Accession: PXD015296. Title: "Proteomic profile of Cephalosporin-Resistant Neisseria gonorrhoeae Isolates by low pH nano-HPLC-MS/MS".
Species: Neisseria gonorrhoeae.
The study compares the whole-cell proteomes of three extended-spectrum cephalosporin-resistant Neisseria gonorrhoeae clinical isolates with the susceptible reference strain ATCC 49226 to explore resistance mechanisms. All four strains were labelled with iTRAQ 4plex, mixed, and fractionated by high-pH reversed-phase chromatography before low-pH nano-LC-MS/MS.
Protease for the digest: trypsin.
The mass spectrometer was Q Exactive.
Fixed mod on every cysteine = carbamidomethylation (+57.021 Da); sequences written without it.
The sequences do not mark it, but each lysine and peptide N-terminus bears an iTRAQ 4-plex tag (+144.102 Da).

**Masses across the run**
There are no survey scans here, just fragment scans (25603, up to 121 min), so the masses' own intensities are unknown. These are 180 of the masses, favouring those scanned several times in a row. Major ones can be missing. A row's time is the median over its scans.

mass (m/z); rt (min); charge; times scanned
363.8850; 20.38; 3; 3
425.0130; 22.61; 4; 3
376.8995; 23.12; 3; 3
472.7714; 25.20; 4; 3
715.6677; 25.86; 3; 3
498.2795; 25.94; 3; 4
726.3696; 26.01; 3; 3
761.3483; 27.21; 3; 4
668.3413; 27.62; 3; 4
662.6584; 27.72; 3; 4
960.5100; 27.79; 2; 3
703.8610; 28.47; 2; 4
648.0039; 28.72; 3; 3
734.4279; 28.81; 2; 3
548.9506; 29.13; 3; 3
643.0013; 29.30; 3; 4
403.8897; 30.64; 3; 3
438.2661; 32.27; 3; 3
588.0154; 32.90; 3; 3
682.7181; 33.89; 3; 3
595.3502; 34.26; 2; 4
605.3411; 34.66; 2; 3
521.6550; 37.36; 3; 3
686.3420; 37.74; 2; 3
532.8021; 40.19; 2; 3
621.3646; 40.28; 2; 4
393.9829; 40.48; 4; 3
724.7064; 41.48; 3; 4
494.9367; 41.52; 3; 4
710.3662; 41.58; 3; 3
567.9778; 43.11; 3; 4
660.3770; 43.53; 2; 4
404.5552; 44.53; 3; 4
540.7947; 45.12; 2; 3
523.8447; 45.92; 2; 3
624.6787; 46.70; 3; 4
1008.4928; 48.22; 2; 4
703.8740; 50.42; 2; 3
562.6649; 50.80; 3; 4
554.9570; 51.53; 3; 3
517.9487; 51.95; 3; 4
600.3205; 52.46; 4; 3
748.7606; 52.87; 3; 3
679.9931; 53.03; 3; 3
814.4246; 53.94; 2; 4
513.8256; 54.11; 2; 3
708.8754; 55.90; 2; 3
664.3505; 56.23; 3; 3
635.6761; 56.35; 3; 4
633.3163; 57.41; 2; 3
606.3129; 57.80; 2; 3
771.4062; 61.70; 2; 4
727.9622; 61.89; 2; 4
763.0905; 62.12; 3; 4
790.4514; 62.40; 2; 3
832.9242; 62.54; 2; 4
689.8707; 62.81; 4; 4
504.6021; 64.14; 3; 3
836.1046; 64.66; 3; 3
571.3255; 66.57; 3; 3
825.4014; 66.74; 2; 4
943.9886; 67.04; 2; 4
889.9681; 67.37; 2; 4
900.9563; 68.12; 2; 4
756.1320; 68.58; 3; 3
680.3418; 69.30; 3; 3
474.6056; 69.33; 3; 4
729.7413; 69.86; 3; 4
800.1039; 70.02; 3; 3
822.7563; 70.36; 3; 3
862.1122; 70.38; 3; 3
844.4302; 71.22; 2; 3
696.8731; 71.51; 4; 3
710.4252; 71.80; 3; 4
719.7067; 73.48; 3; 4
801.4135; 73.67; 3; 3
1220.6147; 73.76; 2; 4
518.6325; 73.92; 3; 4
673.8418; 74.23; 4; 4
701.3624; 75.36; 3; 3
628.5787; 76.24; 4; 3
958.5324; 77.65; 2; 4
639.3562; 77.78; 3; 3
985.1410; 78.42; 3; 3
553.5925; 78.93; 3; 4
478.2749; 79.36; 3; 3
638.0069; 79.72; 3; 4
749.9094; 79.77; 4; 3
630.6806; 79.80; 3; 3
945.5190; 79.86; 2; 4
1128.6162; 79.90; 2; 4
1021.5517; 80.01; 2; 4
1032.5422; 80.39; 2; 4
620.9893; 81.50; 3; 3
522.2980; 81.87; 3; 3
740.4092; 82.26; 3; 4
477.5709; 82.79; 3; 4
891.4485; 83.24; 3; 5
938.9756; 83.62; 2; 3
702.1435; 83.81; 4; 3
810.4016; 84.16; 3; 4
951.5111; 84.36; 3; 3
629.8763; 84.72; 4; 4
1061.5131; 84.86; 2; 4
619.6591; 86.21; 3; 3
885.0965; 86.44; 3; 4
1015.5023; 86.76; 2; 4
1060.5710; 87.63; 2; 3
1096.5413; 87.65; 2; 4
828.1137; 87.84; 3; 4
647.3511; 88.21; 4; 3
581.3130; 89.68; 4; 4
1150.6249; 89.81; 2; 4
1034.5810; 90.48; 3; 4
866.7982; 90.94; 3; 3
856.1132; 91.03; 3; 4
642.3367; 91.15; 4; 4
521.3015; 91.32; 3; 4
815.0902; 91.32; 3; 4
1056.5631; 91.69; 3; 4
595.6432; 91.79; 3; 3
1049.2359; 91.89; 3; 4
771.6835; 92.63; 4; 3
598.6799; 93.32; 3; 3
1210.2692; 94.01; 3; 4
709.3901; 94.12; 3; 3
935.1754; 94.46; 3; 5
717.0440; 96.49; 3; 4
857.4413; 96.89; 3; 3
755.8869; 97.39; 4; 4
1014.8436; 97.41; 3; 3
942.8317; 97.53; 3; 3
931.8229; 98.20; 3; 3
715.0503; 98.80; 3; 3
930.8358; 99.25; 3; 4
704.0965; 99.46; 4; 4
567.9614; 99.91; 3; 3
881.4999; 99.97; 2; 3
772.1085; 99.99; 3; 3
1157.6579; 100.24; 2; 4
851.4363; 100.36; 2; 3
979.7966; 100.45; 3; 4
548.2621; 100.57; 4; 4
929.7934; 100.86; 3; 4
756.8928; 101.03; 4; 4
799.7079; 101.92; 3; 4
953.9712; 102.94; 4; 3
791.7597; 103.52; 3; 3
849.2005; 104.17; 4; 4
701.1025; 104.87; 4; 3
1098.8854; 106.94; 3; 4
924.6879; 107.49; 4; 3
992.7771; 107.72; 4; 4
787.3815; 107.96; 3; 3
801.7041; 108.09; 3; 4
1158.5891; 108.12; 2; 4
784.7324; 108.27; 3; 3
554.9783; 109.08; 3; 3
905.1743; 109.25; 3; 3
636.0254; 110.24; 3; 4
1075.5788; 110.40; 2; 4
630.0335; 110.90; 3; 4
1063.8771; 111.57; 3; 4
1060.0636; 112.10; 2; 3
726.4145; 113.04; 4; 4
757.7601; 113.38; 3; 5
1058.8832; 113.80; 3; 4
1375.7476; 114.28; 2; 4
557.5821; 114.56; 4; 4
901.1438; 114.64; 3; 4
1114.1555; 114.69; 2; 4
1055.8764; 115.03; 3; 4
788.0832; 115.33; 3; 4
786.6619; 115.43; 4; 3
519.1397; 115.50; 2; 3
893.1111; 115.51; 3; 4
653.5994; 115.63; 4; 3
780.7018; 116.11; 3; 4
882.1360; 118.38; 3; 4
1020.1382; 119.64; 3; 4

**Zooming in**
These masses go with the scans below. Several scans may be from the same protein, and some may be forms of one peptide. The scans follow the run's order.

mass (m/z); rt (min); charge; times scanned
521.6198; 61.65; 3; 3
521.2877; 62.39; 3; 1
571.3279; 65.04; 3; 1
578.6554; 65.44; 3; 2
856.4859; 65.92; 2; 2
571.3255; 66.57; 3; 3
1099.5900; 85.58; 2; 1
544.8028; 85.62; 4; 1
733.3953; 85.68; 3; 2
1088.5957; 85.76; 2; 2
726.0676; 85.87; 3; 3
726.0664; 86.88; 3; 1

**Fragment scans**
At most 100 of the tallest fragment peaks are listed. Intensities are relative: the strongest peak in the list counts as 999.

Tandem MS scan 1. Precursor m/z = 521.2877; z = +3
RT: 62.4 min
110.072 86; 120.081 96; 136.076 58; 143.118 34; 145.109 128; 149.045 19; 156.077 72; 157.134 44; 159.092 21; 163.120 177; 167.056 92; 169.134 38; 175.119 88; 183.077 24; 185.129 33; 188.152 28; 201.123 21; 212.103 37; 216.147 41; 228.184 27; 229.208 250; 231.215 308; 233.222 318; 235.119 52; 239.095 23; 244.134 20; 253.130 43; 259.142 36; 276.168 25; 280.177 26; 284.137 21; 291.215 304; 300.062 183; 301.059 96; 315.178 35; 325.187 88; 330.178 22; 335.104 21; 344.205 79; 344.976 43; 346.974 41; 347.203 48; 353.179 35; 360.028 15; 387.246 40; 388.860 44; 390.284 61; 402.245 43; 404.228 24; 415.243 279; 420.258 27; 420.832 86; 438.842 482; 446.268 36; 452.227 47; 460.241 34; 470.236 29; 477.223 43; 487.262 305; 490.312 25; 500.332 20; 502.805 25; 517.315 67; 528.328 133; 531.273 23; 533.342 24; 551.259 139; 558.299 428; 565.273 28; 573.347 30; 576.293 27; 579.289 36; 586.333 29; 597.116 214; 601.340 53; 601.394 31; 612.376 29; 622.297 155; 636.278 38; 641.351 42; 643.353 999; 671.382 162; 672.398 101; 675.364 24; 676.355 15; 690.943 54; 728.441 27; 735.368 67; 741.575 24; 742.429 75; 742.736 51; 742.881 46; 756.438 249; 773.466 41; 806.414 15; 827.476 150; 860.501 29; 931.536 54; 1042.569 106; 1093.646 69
Identified fragments: 175.119 -> y1 | 276.168 -> y2 | 347.203 -> y3 | 551.259 -> y5 | 622.297 -> y6 | 806.414 -> y8 | 216.147 -> b1 | 344.205 -> b2 | 415.243 -> b3 | 528.328 -> b4 | 643.353 -> b5 | 756.438 -> b6 | 827.476 -> b7 | 259.142 -> y2-NH3 | 330.178 -> y3-NH3 | 487.262 -> y5-CH4SO | 558.299 -> y6-CH4SO | 671.382 -> y7-CH4SO | 188.152 -> a1 | 387.246 -> a3 | 500.332 -> a4 | 728.441 -> a6 | 145.109 -> cleaved tag
Top candidate: AQALDLALAGM(ox)ATR
Probability: 0.99
Source protein: 2-dehydro-3-deoxyphosphooctonate aldolase (kdsA, Q5F8Z0)

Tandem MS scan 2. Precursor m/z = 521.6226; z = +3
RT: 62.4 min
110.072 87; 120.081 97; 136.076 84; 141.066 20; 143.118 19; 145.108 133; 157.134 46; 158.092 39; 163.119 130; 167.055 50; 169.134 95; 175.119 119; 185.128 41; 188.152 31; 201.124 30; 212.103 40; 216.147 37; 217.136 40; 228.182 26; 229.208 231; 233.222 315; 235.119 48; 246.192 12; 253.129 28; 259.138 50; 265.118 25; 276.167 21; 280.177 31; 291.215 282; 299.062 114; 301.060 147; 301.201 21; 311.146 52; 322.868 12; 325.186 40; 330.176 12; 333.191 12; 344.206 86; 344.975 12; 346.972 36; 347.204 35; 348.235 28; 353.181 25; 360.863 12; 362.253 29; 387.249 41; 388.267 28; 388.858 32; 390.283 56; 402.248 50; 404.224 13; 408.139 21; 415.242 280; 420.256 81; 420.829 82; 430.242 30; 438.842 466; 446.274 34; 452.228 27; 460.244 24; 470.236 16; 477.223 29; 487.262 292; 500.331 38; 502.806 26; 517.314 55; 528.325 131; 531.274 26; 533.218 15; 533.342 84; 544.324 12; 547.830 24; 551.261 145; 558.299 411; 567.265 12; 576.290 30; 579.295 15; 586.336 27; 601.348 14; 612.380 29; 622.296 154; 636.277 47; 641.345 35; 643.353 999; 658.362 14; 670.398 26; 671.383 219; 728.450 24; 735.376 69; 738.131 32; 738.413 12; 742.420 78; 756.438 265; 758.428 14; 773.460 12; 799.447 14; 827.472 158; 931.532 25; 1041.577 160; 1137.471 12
Identified fragments: 175.119 -> y1 | 276.167 -> y2 | 347.204 -> y3 | 551.261 -> y5 | 622.296 -> y6 | 735.376 -> y7 | 216.147 -> b1 | 344.206 -> b2 | 415.242 -> b3 | 528.325 -> b4 | 643.353 -> b5 | 756.438 -> b6 | 827.472 -> b7 | 158.092 -> y1-NH3 | 259.138 -> y2-NH3 | 330.176 -> y3-NH3 | 430.242 -> y4-CH4SO | 487.262 -> y5-CH4SO | 558.299 -> y6-CH4SO | 671.383 -> y7-CH4SO | 742.420 -> y8-CH4SO | 188.152 -> a1 | 387.249 -> a3 | 500.331 -> a4 | 145.108 -> cleaved tag
Top candidate: AQALDLALAGM(ox)ATR via the M+1 peak
Probability: 0.99
Source protein: 2-dehydro-3-deoxyphosphooctonate aldolase (kdsA, Q5F8Z0)

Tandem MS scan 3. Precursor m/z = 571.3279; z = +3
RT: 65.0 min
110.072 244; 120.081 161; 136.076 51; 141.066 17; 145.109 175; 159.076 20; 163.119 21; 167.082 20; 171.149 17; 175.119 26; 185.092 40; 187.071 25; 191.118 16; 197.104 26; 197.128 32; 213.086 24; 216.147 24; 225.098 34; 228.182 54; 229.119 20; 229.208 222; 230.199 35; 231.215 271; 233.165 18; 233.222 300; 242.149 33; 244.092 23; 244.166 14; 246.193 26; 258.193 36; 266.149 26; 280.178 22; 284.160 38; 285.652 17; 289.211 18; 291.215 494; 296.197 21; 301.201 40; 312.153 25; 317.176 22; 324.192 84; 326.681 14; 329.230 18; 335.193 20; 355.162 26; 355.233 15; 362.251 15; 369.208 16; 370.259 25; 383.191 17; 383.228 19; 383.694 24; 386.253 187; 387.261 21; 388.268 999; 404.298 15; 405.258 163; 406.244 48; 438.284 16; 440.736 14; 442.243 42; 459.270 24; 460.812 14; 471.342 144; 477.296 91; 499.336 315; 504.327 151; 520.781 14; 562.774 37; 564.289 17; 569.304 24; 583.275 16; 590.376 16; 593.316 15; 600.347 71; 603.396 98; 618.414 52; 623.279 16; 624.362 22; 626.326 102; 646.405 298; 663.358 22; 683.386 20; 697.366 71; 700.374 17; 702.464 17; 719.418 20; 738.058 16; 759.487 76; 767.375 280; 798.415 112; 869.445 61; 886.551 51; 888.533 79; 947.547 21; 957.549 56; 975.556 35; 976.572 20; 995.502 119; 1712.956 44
Identified fragments: 291.215 -> y1 | 388.268 -> y2 | 600.347 -> y4 | 369.208 -> y5²⁺ | 258.193 -> b1 | 329.230 -> b2 | 386.253 -> b3 | 499.336 -> b4 | 646.405 -> b5 | 759.487 -> b6 | 888.533 -> b7 | 975.556 -> b8 | 370.259 -> y2-H2O | 957.549 -> b8-H2O | 230.199 -> a1 | 471.342 -> a4 | 618.414 -> a5 | 185.092 -> PD-CO internal | 197.104 -> SH-CO internal | 213.086 -> PD internal | 225.098 -> SH internal | 242.149 -> AGL internal | 110.072 -> imm(H) | 120.081 -> imm(F) | 145.109 -> cleaved tag
Top candidate: LAGLFLESHPDPK
Probability: 0.99
Source protein: 2-dehydro-3-deoxyphosphooctonate aldolase (kdsA, Q5F8Z0)
Likely interfering peptide: APEQLDAFAGYDK (3+), giving 406.244 -> y2 | 442.243 -> b3 | 569.304 -> y3 | 626.326 -> y4 | 683.386 -> b5 | 697.366 -> y5 | 798.415 -> b6 | 869.445 -> b7

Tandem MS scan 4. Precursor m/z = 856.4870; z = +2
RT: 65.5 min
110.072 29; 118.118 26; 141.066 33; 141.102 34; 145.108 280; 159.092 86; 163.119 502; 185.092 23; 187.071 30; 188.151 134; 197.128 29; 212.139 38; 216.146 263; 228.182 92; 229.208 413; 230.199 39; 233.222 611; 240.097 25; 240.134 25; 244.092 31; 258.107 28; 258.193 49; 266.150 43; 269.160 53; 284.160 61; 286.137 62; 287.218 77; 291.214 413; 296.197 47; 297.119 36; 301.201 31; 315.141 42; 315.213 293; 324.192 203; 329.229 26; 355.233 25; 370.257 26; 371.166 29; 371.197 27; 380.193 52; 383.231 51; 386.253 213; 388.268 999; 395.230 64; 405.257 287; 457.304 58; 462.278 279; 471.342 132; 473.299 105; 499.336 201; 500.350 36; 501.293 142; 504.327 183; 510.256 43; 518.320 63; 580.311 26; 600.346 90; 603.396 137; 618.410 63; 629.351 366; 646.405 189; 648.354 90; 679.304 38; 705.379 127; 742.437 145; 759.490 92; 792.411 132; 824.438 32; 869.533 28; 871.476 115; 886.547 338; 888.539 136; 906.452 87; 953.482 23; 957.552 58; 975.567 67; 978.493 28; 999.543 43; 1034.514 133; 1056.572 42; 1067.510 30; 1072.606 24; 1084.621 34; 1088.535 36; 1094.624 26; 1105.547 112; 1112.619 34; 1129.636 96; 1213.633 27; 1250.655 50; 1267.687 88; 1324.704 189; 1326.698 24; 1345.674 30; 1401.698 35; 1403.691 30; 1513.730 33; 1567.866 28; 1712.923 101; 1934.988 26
Same neutral mass as scan 3, in a different charge state and at about the same time. Recurring here: that scan's b4, b5, b6, b7, b8, y1, y2 and y4.
Identified fragments: 291.214 -> y1 | 388.268 -> y2 | 600.346 -> y4 | 824.438 -> y6 | 953.482 -> y7 | 1213.633 -> y9 | 258.193 -> b1 | 329.229 -> b2 | 386.253 -> b3 | 499.336 -> b4 | 646.405 -> b5 | 759.490 -> b6 | 888.539 -> b7 | 975.567 -> b8 | 1112.619 -> b9 | 1324.704 -> b11 | 370.257 -> y2-H2O | 957.552 -> b8-H2O | 230.199 -> a1 | 471.342 -> a4 | 618.410 -> a5 | 1084.621 -> a9 | 110.072 -> imm(H) | 145.108 -> cleaved tag
Top candidate: LAGLFLESHPDPK
Probability: 0.99
Source protein: 2-dehydro-3-deoxyphosphooctonate aldolase (kdsA, Q5F8Z0)

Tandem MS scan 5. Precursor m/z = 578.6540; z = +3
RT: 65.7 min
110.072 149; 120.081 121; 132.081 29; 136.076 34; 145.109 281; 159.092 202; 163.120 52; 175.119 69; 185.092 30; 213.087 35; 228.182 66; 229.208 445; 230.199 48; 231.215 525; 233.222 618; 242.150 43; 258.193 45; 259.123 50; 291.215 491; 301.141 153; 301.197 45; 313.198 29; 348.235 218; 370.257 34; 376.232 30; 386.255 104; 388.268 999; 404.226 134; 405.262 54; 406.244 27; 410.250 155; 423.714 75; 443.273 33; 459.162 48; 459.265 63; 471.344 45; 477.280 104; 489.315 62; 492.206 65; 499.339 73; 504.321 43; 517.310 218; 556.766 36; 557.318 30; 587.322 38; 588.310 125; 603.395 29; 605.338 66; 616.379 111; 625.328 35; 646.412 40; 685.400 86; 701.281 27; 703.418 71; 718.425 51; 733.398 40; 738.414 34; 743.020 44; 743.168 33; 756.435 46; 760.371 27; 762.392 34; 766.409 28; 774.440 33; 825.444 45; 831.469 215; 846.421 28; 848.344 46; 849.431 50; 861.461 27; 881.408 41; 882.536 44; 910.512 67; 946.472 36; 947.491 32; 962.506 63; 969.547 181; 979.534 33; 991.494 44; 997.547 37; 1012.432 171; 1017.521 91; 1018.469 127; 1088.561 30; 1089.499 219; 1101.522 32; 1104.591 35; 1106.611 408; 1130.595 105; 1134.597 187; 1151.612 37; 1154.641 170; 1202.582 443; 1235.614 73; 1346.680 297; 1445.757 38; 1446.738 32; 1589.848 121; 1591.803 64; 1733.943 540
Compared with scan 3, this peptide measures about 21.98 Da heavier. Shared peaks include scan 3's b1, b3, b4, b5, y1 and y2.
Identified fragments: 291.215 -> y1 | 388.268 -> y2 | 846.421 -> y6 | 423.714 -> y6²⁺ | 1088.561 -> y8 | 1235.614 -> y9 | 258.193 -> b1 | 386.255 -> b3 | 499.339 -> b4 | 646.412 -> b5 | 605.338 -> b10²⁺ | 1346.680 -> b11 | 370.257 -> y2-H2O | 230.199 -> a1 | 471.344 -> a4 | 1733.943 -> prec | 242.150 -> AGL internal | 459.162 -> SHPD(na) internal | 110.072 -> imm(H) | 120.081 -> imm(F) | 145.109 -> cleaved tag
Top candidate: LAGLFLESHPDPK with a sodium ion in place of a proton (+21.982 Da) (unlocalised)
Probability: 0.90
Source protein: 2-dehydro-3-deoxyphosphooctonate aldolase (kdsA, Q5F8Z0)

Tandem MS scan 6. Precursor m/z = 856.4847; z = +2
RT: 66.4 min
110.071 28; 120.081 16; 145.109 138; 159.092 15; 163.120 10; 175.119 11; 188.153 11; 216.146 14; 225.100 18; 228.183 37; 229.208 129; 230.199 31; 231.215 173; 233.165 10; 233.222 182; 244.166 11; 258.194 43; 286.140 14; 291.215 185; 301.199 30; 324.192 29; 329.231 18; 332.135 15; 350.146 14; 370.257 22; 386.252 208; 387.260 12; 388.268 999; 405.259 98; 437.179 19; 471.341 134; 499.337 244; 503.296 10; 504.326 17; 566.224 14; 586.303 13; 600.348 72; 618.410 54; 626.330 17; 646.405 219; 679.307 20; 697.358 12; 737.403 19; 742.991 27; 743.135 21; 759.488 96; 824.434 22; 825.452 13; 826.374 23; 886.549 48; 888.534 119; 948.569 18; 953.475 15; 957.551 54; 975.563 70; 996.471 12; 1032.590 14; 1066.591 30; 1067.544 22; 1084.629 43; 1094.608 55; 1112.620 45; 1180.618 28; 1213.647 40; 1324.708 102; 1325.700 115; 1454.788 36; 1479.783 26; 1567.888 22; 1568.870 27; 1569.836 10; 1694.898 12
The same precursor as scan 4. Shared peaks include that scan's b9, b11, y1, y2, y4, y6, y7 and y9.
Identified fragments: 291.215 -> y1 | 388.268 -> y2 | 503.296 -> y3 | 600.348 -> y4 | 737.403 -> y5 | 824.434 -> y6 | 953.475 -> y7 | 1213.647 -> y9 | 1454.788 -> y12 | 258.194 -> b1 | 329.231 -> b2 | 386.252 -> b3 | 499.337 -> b4 | 646.405 -> b5 | 759.488 -> b6 | 888.534 -> b7 | 975.563 -> b8 | 1112.620 -> b9 | 1324.708 -> b11 | 370.257 -> y2-H2O | 957.551 -> b8-H2O | 1094.608 -> b9-H2O | 230.199 -> a1 | 471.341 -> a4 | 618.410 -> a5 | 1084.629 -> a9 | 225.100 -> SH internal | 350.146 -> HPD internal | 437.179 -> SHPD internal | 110.071 -> imm(H) | 120.081 -> imm(F) | 145.109 -> cleaved tag | 1325.700 -> b11 isotope
Top candidate: LAGLFLESHPDPK
Probability: 0.99
Source protein: 2-dehydro-3-deoxyphosphooctonate aldolase (kdsA, Q5F8Z0)

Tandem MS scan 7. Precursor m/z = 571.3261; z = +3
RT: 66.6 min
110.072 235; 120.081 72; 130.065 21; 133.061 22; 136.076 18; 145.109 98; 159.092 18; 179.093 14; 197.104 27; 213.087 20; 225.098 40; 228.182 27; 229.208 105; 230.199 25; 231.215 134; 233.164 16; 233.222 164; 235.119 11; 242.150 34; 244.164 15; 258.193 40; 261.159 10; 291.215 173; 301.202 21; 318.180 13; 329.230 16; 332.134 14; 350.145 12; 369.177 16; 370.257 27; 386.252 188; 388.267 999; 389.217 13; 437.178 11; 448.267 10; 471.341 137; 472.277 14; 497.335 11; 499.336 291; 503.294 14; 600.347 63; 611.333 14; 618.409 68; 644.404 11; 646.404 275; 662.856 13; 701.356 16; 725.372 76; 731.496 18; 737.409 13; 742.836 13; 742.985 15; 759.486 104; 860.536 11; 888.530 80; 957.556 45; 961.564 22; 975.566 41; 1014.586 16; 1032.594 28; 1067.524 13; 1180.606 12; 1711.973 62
The same neutral mass as scan 6, in a different charge state and at about the same time. Shared peaks include scan 6's b6, b7, b8, y1, y2, y3, y4 and y5.
Identified fragments: 291.215 -> y1 | 388.267 -> y2 | 503.294 -> y3 | 600.347 -> y4 | 737.409 -> y5 | 258.193 -> b1 | 329.230 -> b2 | 386.252 -> b3 | 499.336 -> b4 | 646.404 -> b5 | 759.486 -> b6 | 888.530 -> b7 | 975.566 -> b8 | 662.856 -> b11²⁺ | 370.257 -> y2-H2O | 957.556 -> b8-H2O | 230.199 -> a1 | 471.341 -> a4 | 618.409 -> a5 | 731.496 -> a6 | 860.536 -> a7 | 197.104 -> SH-CO internal | 213.087 -> PD internal | 225.098 -> SH internal | 233.164 -> LF-CO internal | 235.119 -> HP internal | 242.150 -> AGL internal | 261.159 -> LF internal | 318.180 -> GLF internal | 350.145 -> HPD internal | 389.217 -> AGLF internal | 437.178 -> SHPD internal | 110.072 -> imm(H) | 120.081 -> imm(F) | 145.109 -> cleaved tag
Top candidate: LAGLFLESHPDPK
Probability: 0.99
Source protein: 2-dehydro-3-deoxyphosphooctonate aldolase (kdsA, Q5F8Z0)

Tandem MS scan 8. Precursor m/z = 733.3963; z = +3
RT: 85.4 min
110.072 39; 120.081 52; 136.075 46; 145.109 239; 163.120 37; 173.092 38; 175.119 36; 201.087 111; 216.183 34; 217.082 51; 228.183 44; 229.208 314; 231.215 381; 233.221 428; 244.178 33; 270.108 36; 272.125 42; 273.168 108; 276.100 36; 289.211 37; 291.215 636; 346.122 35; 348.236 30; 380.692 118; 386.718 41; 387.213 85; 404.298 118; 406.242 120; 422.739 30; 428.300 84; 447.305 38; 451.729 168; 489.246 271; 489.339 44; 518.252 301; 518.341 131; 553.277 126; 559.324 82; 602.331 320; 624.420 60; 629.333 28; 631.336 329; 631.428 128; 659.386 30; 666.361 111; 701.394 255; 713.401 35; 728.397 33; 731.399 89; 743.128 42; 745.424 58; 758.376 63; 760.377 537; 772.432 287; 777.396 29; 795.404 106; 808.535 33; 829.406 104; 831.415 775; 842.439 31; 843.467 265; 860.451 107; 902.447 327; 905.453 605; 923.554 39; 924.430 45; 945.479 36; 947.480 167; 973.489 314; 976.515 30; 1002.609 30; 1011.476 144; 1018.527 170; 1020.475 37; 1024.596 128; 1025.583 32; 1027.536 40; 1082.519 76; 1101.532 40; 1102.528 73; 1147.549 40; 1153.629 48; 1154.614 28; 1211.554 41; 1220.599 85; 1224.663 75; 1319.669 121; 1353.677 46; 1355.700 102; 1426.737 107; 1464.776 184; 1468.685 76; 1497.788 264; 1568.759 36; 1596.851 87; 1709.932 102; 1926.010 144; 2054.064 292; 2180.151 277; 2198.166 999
Identified fragments: 291.215 -> y1 | 404.298 -> y2 | 518.341 -> y3 | 631.428 -> y4 | 1002.609 -> y8 | 1153.629 -> y9 | 1224.663 -> y10 | 1355.700 -> y11 | 1426.737 -> y12 | 1497.788 -> y13 | 1596.851 -> y14 | 1709.932 -> y15 | 1926.010 -> y17 | 273.168 -> b1 | 489.246 -> b3 | 602.331 -> b4 | 701.394 -> b5 | 772.432 -> b6 | 843.467 -> b7 | 1468.685 -> b13 | 1027.536 -> b9-H2O | 2198.166 -> prec | 145.109 -> cleaved tag
Top candidate: QTDLVAAMAETGNVINIK, carrying a sodium ion in place of a proton (+21.982 Da) at an undetermined site
Probability: 0.90
Source protein: 2-dehydro-3-deoxyphosphooctonate aldolase (kdsA, Q5F8Z0)

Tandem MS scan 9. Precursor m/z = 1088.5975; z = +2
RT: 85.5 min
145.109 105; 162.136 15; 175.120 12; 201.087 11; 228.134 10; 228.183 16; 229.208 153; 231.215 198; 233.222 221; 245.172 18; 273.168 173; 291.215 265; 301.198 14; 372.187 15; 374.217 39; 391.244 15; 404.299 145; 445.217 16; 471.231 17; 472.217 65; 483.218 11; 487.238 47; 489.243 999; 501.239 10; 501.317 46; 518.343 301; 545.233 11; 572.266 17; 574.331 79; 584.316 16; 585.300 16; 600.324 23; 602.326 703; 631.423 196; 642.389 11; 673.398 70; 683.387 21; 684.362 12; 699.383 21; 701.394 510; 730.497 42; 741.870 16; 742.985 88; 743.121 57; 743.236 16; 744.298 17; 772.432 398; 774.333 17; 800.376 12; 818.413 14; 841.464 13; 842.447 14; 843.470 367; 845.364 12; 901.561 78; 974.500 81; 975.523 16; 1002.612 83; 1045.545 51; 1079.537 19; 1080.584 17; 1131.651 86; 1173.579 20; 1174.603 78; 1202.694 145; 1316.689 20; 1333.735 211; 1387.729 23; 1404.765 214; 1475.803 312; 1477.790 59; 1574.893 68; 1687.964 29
Against scan 8, this peptide measures about 21.99 Da lighter. Shared peaks include that scan's b5, b6, b7, y1, y2, y3, y4 and y8. Moved by the same mass: scan 8's y9 to 1131.651, y10 to 1202.694, y11 to 1333.735, y12 to 1404.765, y13 to 1475.803.
Identified fragments: 291.215 -> y1 | 404.299 -> y2 | 518.343 -> y3 | 631.423 -> y4 | 730.497 -> y5 | 901.561 -> y7 | 1002.612 -> y8 | 1131.651 -> y9 | 1202.694 -> y10 | 1333.735 -> y11 | 1404.765 -> y12 | 1475.803 -> y13 | 1687.964 -> y15 | 273.168 -> b1 | 374.217 -> b2 | 489.243 -> b3 | 602.326 -> b4 | 701.394 -> b5 | 772.432 -> b6 | 843.470 -> b7 | 1045.545 -> b9 | 1174.603 -> b10 | 501.317 -> y3-NH3 | 1316.689 -> y11-NH3 | 1387.729 -> y12-NH3 | 471.231 -> b3-H2O | 472.217 -> b3-NH3 | 584.316 -> b4-H2O | 585.300 -> b4-NH3 | 683.387 -> b5-H2O | 684.362 -> b5-NH3 | 245.172 -> a1 | 574.331 -> a4 | 673.398 -> a5 | 201.087 -> AE internal | 228.134 -> IN internal | 372.187 -> TGNV internal | 145.109 -> cleaved tag
Top candidate: QTDLVAAMAETGNVINIK
Probability: 0.99
Source protein: 2-dehydro-3-deoxyphosphooctonate aldolase (kdsA, Q5F8Z0)

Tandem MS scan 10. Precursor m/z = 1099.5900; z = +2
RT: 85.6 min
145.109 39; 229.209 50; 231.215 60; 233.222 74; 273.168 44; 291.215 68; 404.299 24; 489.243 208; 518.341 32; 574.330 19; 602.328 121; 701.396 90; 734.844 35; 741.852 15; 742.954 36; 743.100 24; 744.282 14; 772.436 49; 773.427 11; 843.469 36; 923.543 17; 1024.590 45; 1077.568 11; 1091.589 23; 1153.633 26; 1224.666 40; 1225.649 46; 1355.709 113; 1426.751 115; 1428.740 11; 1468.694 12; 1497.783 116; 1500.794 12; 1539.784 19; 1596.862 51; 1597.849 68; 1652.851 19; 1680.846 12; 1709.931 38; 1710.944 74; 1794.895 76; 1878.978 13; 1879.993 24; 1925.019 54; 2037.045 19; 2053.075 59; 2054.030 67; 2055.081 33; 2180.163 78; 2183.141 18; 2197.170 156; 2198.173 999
Same neutral mass and time as scan 8, whose y3, y9, y10, y11, y12, y13, y14 and y15 are here too. So it is probably the same peptide, though this scan can't settle it alone.
Identified fragments: no assignments
Top candidate: no confident match

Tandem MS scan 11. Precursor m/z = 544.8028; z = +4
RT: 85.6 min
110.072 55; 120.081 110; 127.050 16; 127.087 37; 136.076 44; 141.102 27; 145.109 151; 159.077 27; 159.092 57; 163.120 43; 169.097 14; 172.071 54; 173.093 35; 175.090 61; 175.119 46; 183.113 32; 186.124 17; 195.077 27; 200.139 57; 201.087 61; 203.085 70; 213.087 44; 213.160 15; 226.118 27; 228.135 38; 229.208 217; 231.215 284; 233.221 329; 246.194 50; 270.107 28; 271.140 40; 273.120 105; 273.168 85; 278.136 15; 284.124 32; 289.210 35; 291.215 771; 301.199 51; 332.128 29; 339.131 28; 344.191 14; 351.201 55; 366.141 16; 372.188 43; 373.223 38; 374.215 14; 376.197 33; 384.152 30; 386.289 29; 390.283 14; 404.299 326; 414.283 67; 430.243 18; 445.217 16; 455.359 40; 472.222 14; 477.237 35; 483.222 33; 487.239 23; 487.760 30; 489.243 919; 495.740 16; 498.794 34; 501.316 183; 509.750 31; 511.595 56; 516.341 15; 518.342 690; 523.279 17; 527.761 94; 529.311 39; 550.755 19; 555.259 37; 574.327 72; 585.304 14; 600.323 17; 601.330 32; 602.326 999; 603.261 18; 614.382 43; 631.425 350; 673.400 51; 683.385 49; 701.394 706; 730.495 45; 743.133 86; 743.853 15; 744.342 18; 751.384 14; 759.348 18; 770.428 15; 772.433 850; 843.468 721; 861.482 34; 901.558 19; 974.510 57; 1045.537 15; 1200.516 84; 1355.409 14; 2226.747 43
The same neutral mass as scan 9, at another charge and at about the same time. Recurring here: scan 9's b7, b9, y1, y2, y3, y4, y5 and y7.
Identified fragments: 291.215 -> y1 | 404.299 -> y2 | 518.342 -> y3 | 631.425 -> y4 | 730.495 -> y5 | 901.558 -> y7 | 273.168 -> b1 | 374.215 -> b2 | 489.243 -> b3 | 602.326 -> b4 | 701.394 -> b5 | 772.433 -> b6 | 843.468 -> b7 | 974.510 -> b8 | 1045.537 -> b9 | 386.289 -> y2-H2O | 501.316 -> y3-NH3 | 585.304 -> b4-NH3 | 683.385 -> b5-H2O | 574.327 -> a4 | 673.400 -> a5 | 159.077 -> TG internal | 172.071 -> GN internal | 173.093 -> AE-CO internal | 175.090 -> AM-CO internal | 200.139 -> IN-CO internal | 201.087 -> AE internal | 203.085 -> AM internal | 213.160 -> LV internal | 228.135 -> IN internal | 271.140 -> GNV internal | 273.120 -> TGN internal | 332.128 -> MAE internal | 372.188 -> TGNV internal | 145.109 -> cleaved tag
Top candidate: QTDLVAAMAETGNVINIK
Probability: 0.99
Source protein: 2-dehydro-3-deoxyphosphooctonate aldolase (kdsA, Q5F8Z0)

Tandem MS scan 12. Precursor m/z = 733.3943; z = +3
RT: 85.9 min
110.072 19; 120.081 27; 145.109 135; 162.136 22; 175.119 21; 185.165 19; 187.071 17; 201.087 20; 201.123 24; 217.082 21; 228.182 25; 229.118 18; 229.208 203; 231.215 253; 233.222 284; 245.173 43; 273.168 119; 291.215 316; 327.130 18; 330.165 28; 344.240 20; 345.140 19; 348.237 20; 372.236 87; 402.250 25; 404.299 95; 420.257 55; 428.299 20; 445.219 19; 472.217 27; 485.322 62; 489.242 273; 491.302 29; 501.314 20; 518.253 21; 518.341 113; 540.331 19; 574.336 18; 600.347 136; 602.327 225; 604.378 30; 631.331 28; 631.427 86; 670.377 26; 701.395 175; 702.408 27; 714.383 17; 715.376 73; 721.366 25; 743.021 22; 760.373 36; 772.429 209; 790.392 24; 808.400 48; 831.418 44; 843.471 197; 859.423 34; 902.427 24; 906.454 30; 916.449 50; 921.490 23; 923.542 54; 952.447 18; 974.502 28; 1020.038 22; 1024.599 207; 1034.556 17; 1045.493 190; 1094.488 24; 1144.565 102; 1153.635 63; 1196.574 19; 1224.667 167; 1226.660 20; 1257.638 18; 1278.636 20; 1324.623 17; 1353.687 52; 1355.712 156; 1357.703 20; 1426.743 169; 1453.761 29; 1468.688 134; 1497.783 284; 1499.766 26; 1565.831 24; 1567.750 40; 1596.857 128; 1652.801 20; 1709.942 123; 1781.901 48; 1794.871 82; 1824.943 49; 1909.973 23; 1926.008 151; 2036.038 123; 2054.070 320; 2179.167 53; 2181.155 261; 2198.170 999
The same precursor as scan 8. Recurring here: scan 8's y9, y10, y11, y12, y13, y14, y15 and y17.
Identified fragments: 291.215 -> y1 | 404.299 -> y2 | 518.341 -> y3 | 631.427 -> y4 | 1153.635 -> y9 | 1224.667 -> y10 | 1355.712 -> y11 | 1426.743 -> y12 | 1497.783 -> y13 | 1596.857 -> y14 | 1709.942 -> y15 | 1824.943 -> y16 | 1926.008 -> y17 | 273.168 -> b1 | 489.242 -> b3 | 602.327 -> b4 | 701.395 -> b5 | 772.429 -> b6 | 843.471 -> b7 | 974.502 -> b8 | 1196.574 -> b10 | 1468.688 -> b13 | 1567.750 -> b14 | 1794.871 -> b16 | 501.314 -> y3-NH3 | 472.217 -> b3-NH3 | 245.173 -> a1 | 2198.170 -> prec | 201.123 -> DL-CO internal | 217.082 -> TD internal | 229.118 -> DL internal | 330.165 -> TDL internal | 145.109 -> cleaved tag
Top candidate: QTDLVAAMAETGNVINIK plus a sodium ion in place of a proton (+21.982 Da), site not determined
Probability: 0.90
Source protein: 2-dehydro-3-deoxyphosphooctonate aldolase (kdsA, Q5F8Z0)

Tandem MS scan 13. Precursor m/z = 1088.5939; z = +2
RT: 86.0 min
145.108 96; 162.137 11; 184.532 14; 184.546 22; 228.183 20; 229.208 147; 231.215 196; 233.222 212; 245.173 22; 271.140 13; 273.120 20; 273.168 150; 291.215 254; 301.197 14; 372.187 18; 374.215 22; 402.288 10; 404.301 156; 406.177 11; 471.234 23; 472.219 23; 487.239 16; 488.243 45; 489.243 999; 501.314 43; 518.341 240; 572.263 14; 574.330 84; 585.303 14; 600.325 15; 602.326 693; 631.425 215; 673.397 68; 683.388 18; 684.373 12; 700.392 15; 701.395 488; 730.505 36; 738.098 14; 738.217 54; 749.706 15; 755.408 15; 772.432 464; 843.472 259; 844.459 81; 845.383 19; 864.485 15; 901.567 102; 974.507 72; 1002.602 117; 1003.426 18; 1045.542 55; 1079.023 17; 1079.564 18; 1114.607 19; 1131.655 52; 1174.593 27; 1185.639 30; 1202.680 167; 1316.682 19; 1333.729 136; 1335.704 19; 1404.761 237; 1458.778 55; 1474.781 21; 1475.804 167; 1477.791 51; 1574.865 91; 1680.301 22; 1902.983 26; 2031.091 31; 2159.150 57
Same precursor as scan 9. The peaks in common include that scan's y5, y7, y8, y9, y10, y11, y12 and y13.
Identified fragments: 291.215 -> y1 | 404.301 -> y2 | 518.341 -> y3 | 631.425 -> y4 | 730.505 -> y5 | 901.567 -> y7 | 1002.602 -> y8 | 1131.655 -> y9 | 1202.680 -> y10 | 1333.729 -> y11 | 1404.761 -> y12 | 1475.804 -> y13 | 1574.865 -> y14 | 273.168 -> b1 | 374.215 -> b2 | 489.243 -> b3 | 602.326 -> b4 | 701.395 -> b5 | 772.432 -> b6 | 843.472 -> b7 | 974.507 -> b8 | 1045.542 -> b9 | 1174.593 -> b10 | 501.314 -> y3-NH3 | 1114.607 -> y9-NH3 | 1316.682 -> y11-NH3 | 1458.778 -> y13-NH3 | 471.234 -> b3-H2O | 472.219 -> b3-NH3 | 585.303 -> b4-NH3 | 683.388 -> b5-H2O | 684.373 -> b5-NH3 | 755.408 -> b6-NH3 | 245.173 -> a1 | 574.330 -> a4 | 673.397 -> a5 | 271.140 -> GNV internal | 273.120 -> TGN internal | 372.187 -> TGNV internal | 145.108 -> cleaved tag
Top candidate: QTDLVAAMAETGNVINIK
Probability: 0.99
Source protein: 2-dehydro-3-deoxyphosphooctonate aldolase (kdsA, Q5F8Z0)

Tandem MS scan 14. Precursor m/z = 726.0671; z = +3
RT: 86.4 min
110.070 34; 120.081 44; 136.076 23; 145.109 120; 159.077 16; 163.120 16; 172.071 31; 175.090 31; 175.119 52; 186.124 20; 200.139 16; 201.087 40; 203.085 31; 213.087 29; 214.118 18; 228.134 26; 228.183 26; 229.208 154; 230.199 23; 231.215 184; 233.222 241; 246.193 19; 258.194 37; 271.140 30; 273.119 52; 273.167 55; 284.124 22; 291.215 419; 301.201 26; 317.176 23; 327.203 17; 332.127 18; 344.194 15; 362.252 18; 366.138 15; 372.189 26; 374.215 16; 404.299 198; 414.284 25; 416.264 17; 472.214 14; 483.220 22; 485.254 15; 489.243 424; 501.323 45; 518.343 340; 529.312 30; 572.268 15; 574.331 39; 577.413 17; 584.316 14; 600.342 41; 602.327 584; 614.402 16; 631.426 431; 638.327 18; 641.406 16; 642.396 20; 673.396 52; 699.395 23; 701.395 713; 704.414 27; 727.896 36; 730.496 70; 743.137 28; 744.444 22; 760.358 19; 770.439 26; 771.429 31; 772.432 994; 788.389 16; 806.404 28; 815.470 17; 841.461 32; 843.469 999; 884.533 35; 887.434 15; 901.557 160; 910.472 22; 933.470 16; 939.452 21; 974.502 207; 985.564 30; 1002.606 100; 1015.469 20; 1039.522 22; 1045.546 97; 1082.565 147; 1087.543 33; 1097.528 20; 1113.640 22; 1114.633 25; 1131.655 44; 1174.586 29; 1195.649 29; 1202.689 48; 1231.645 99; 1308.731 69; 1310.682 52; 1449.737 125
Same neutral mass as scan 9, in a different charge state. Shared peaks include scan 9's y2, y3, y4, y5, y7, y8, y9 and y10.
Identified fragments: 291.215 -> y1 | 404.299 -> y2 | 518.343 -> y3 | 631.426 -> y4 | 730.496 -> y5 | 901.557 -> y7 | 1002.606 -> y8 | 1131.655 -> y9 | 1202.689 -> y10 | 273.167 -> b1 | 374.215 -> b2 | 489.243 -> b3 | 602.327 -> b4 | 701.395 -> b5 | 772.432 -> b6 | 843.469 -> b7 | 974.502 -> b8 | 1045.546 -> b9 | 1174.586 -> b10 | 614.402 -> y4-NH3 | 884.533 -> y7-NH3 | 1113.640 -> y9-H2O | 1114.633 -> y9-NH3 | 472.214 -> b3-NH3 | 584.316 -> b4-H2O | 574.331 -> a4 | 673.396 -> a5 | 815.470 -> a7 | 159.077 -> TG internal | 172.071 -> GN internal | 175.090 -> AM-CO internal | 186.124 -> NV-CO internal | 200.139 -> IN-CO internal | 201.087 -> AE internal | 203.085 -> AM internal | 214.118 -> NV internal | 228.134 -> IN internal | 271.140 -> GNV internal | 273.119 -> TGN internal | 327.203 -> NVI internal | 332.127 -> MAE internal | 372.189 -> TGNV internal | 145.109 -> cleaved tag
Top candidate: QTDLVAAMAETGNVINIK
Probability: 0.99
Source protein: 2-dehydro-3-deoxyphosphooctonate aldolase (kdsA, Q5F8Z0)

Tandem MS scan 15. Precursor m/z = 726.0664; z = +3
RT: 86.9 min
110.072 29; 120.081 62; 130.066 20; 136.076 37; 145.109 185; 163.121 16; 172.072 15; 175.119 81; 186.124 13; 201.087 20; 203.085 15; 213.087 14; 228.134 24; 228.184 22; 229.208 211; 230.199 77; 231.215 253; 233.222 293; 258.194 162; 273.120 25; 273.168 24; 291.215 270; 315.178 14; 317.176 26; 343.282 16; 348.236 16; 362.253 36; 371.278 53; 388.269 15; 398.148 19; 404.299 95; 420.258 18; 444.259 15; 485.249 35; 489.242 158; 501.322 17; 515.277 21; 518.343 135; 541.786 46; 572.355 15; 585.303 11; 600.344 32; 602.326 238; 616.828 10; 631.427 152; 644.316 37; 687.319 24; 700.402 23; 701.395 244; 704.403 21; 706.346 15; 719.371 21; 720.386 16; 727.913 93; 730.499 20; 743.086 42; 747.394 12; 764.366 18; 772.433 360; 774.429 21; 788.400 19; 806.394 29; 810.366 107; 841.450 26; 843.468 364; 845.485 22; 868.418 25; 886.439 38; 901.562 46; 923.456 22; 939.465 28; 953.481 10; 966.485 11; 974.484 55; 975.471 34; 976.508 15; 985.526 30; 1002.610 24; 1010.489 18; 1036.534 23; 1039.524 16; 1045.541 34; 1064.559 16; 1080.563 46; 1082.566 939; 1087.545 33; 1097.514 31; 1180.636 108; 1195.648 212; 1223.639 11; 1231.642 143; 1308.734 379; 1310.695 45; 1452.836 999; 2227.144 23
The same precursor as scan 14. The peaks in common include scan 14's b9, y1, y2, y3, y4, y5, y7 and y8.
Identified fragments: 291.215 -> y1 | 404.299 -> y2 | 518.343 -> y3 | 631.427 -> y4 | 730.499 -> y5 | 901.562 -> y7 | 1002.610 -> y8 | 273.168 -> b1 | 489.242 -> b3 | 602.326 -> b4 | 701.395 -> b5 | 772.433 -> b6 | 843.468 -> b7 | 1045.541 -> b9 | 585.303 -> b4-NH3 | 720.386 -> prec-NH3³⁺ | 273.120 -> TGN internal | 145.109 -> cleaved tag
Top candidate: QTDLVAAMAETGNVINIK
Probability: 0.99
Source protein: 2-dehydro-3-deoxyphosphooctonate aldolase (kdsA, Q5F8Z0)

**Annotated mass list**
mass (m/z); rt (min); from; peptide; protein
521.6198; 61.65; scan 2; AQALDLALAGM(ox)ATR via the M+1 peak; kdsA
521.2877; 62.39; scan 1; AQALDLALAGM(ox)ATR; kdsA
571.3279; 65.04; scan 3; LAGLFLESHPDPK; kdsA
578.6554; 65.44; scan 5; LAGLFLESHPDPK, carrying a sodium ion in place of a proton (+21.982 Da) at an undetermined site; kdsA
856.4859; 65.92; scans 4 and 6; LAGLFLESHPDPK; kdsA
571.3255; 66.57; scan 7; LAGLFLESHPDPK; kdsA
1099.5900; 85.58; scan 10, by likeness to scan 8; QTDLVAAMAETGNVINIK with a sodium ion in place of a proton (+21.982 Da); the site is not settled; kdsA
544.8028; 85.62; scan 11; QTDLVAAMAETGNVINIK; kdsA
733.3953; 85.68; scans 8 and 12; QTDLVAAMAETGNVINIK with a sodium ion in place of a proton (+21.982 Da) (unlocalised); kdsA
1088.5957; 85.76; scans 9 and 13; QTDLVAAMAETGNVINIK; kdsA
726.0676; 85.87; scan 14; QTDLVAAMAETGNVINIK; kdsA
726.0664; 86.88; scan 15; QTDLVAAMAETGNVINIK; kdsA

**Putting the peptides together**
- Scans 1, 2, 3, 4, 5, 6, 7, 8, 9, 11, 12, 13, 14 and 15: 3 peptides of 2-dehydro-3-deoxyphosphooctonate aldolase (kdsA, Q5F8Z0). These scans cover residues 118-135 and 216-242 of its 280 residues.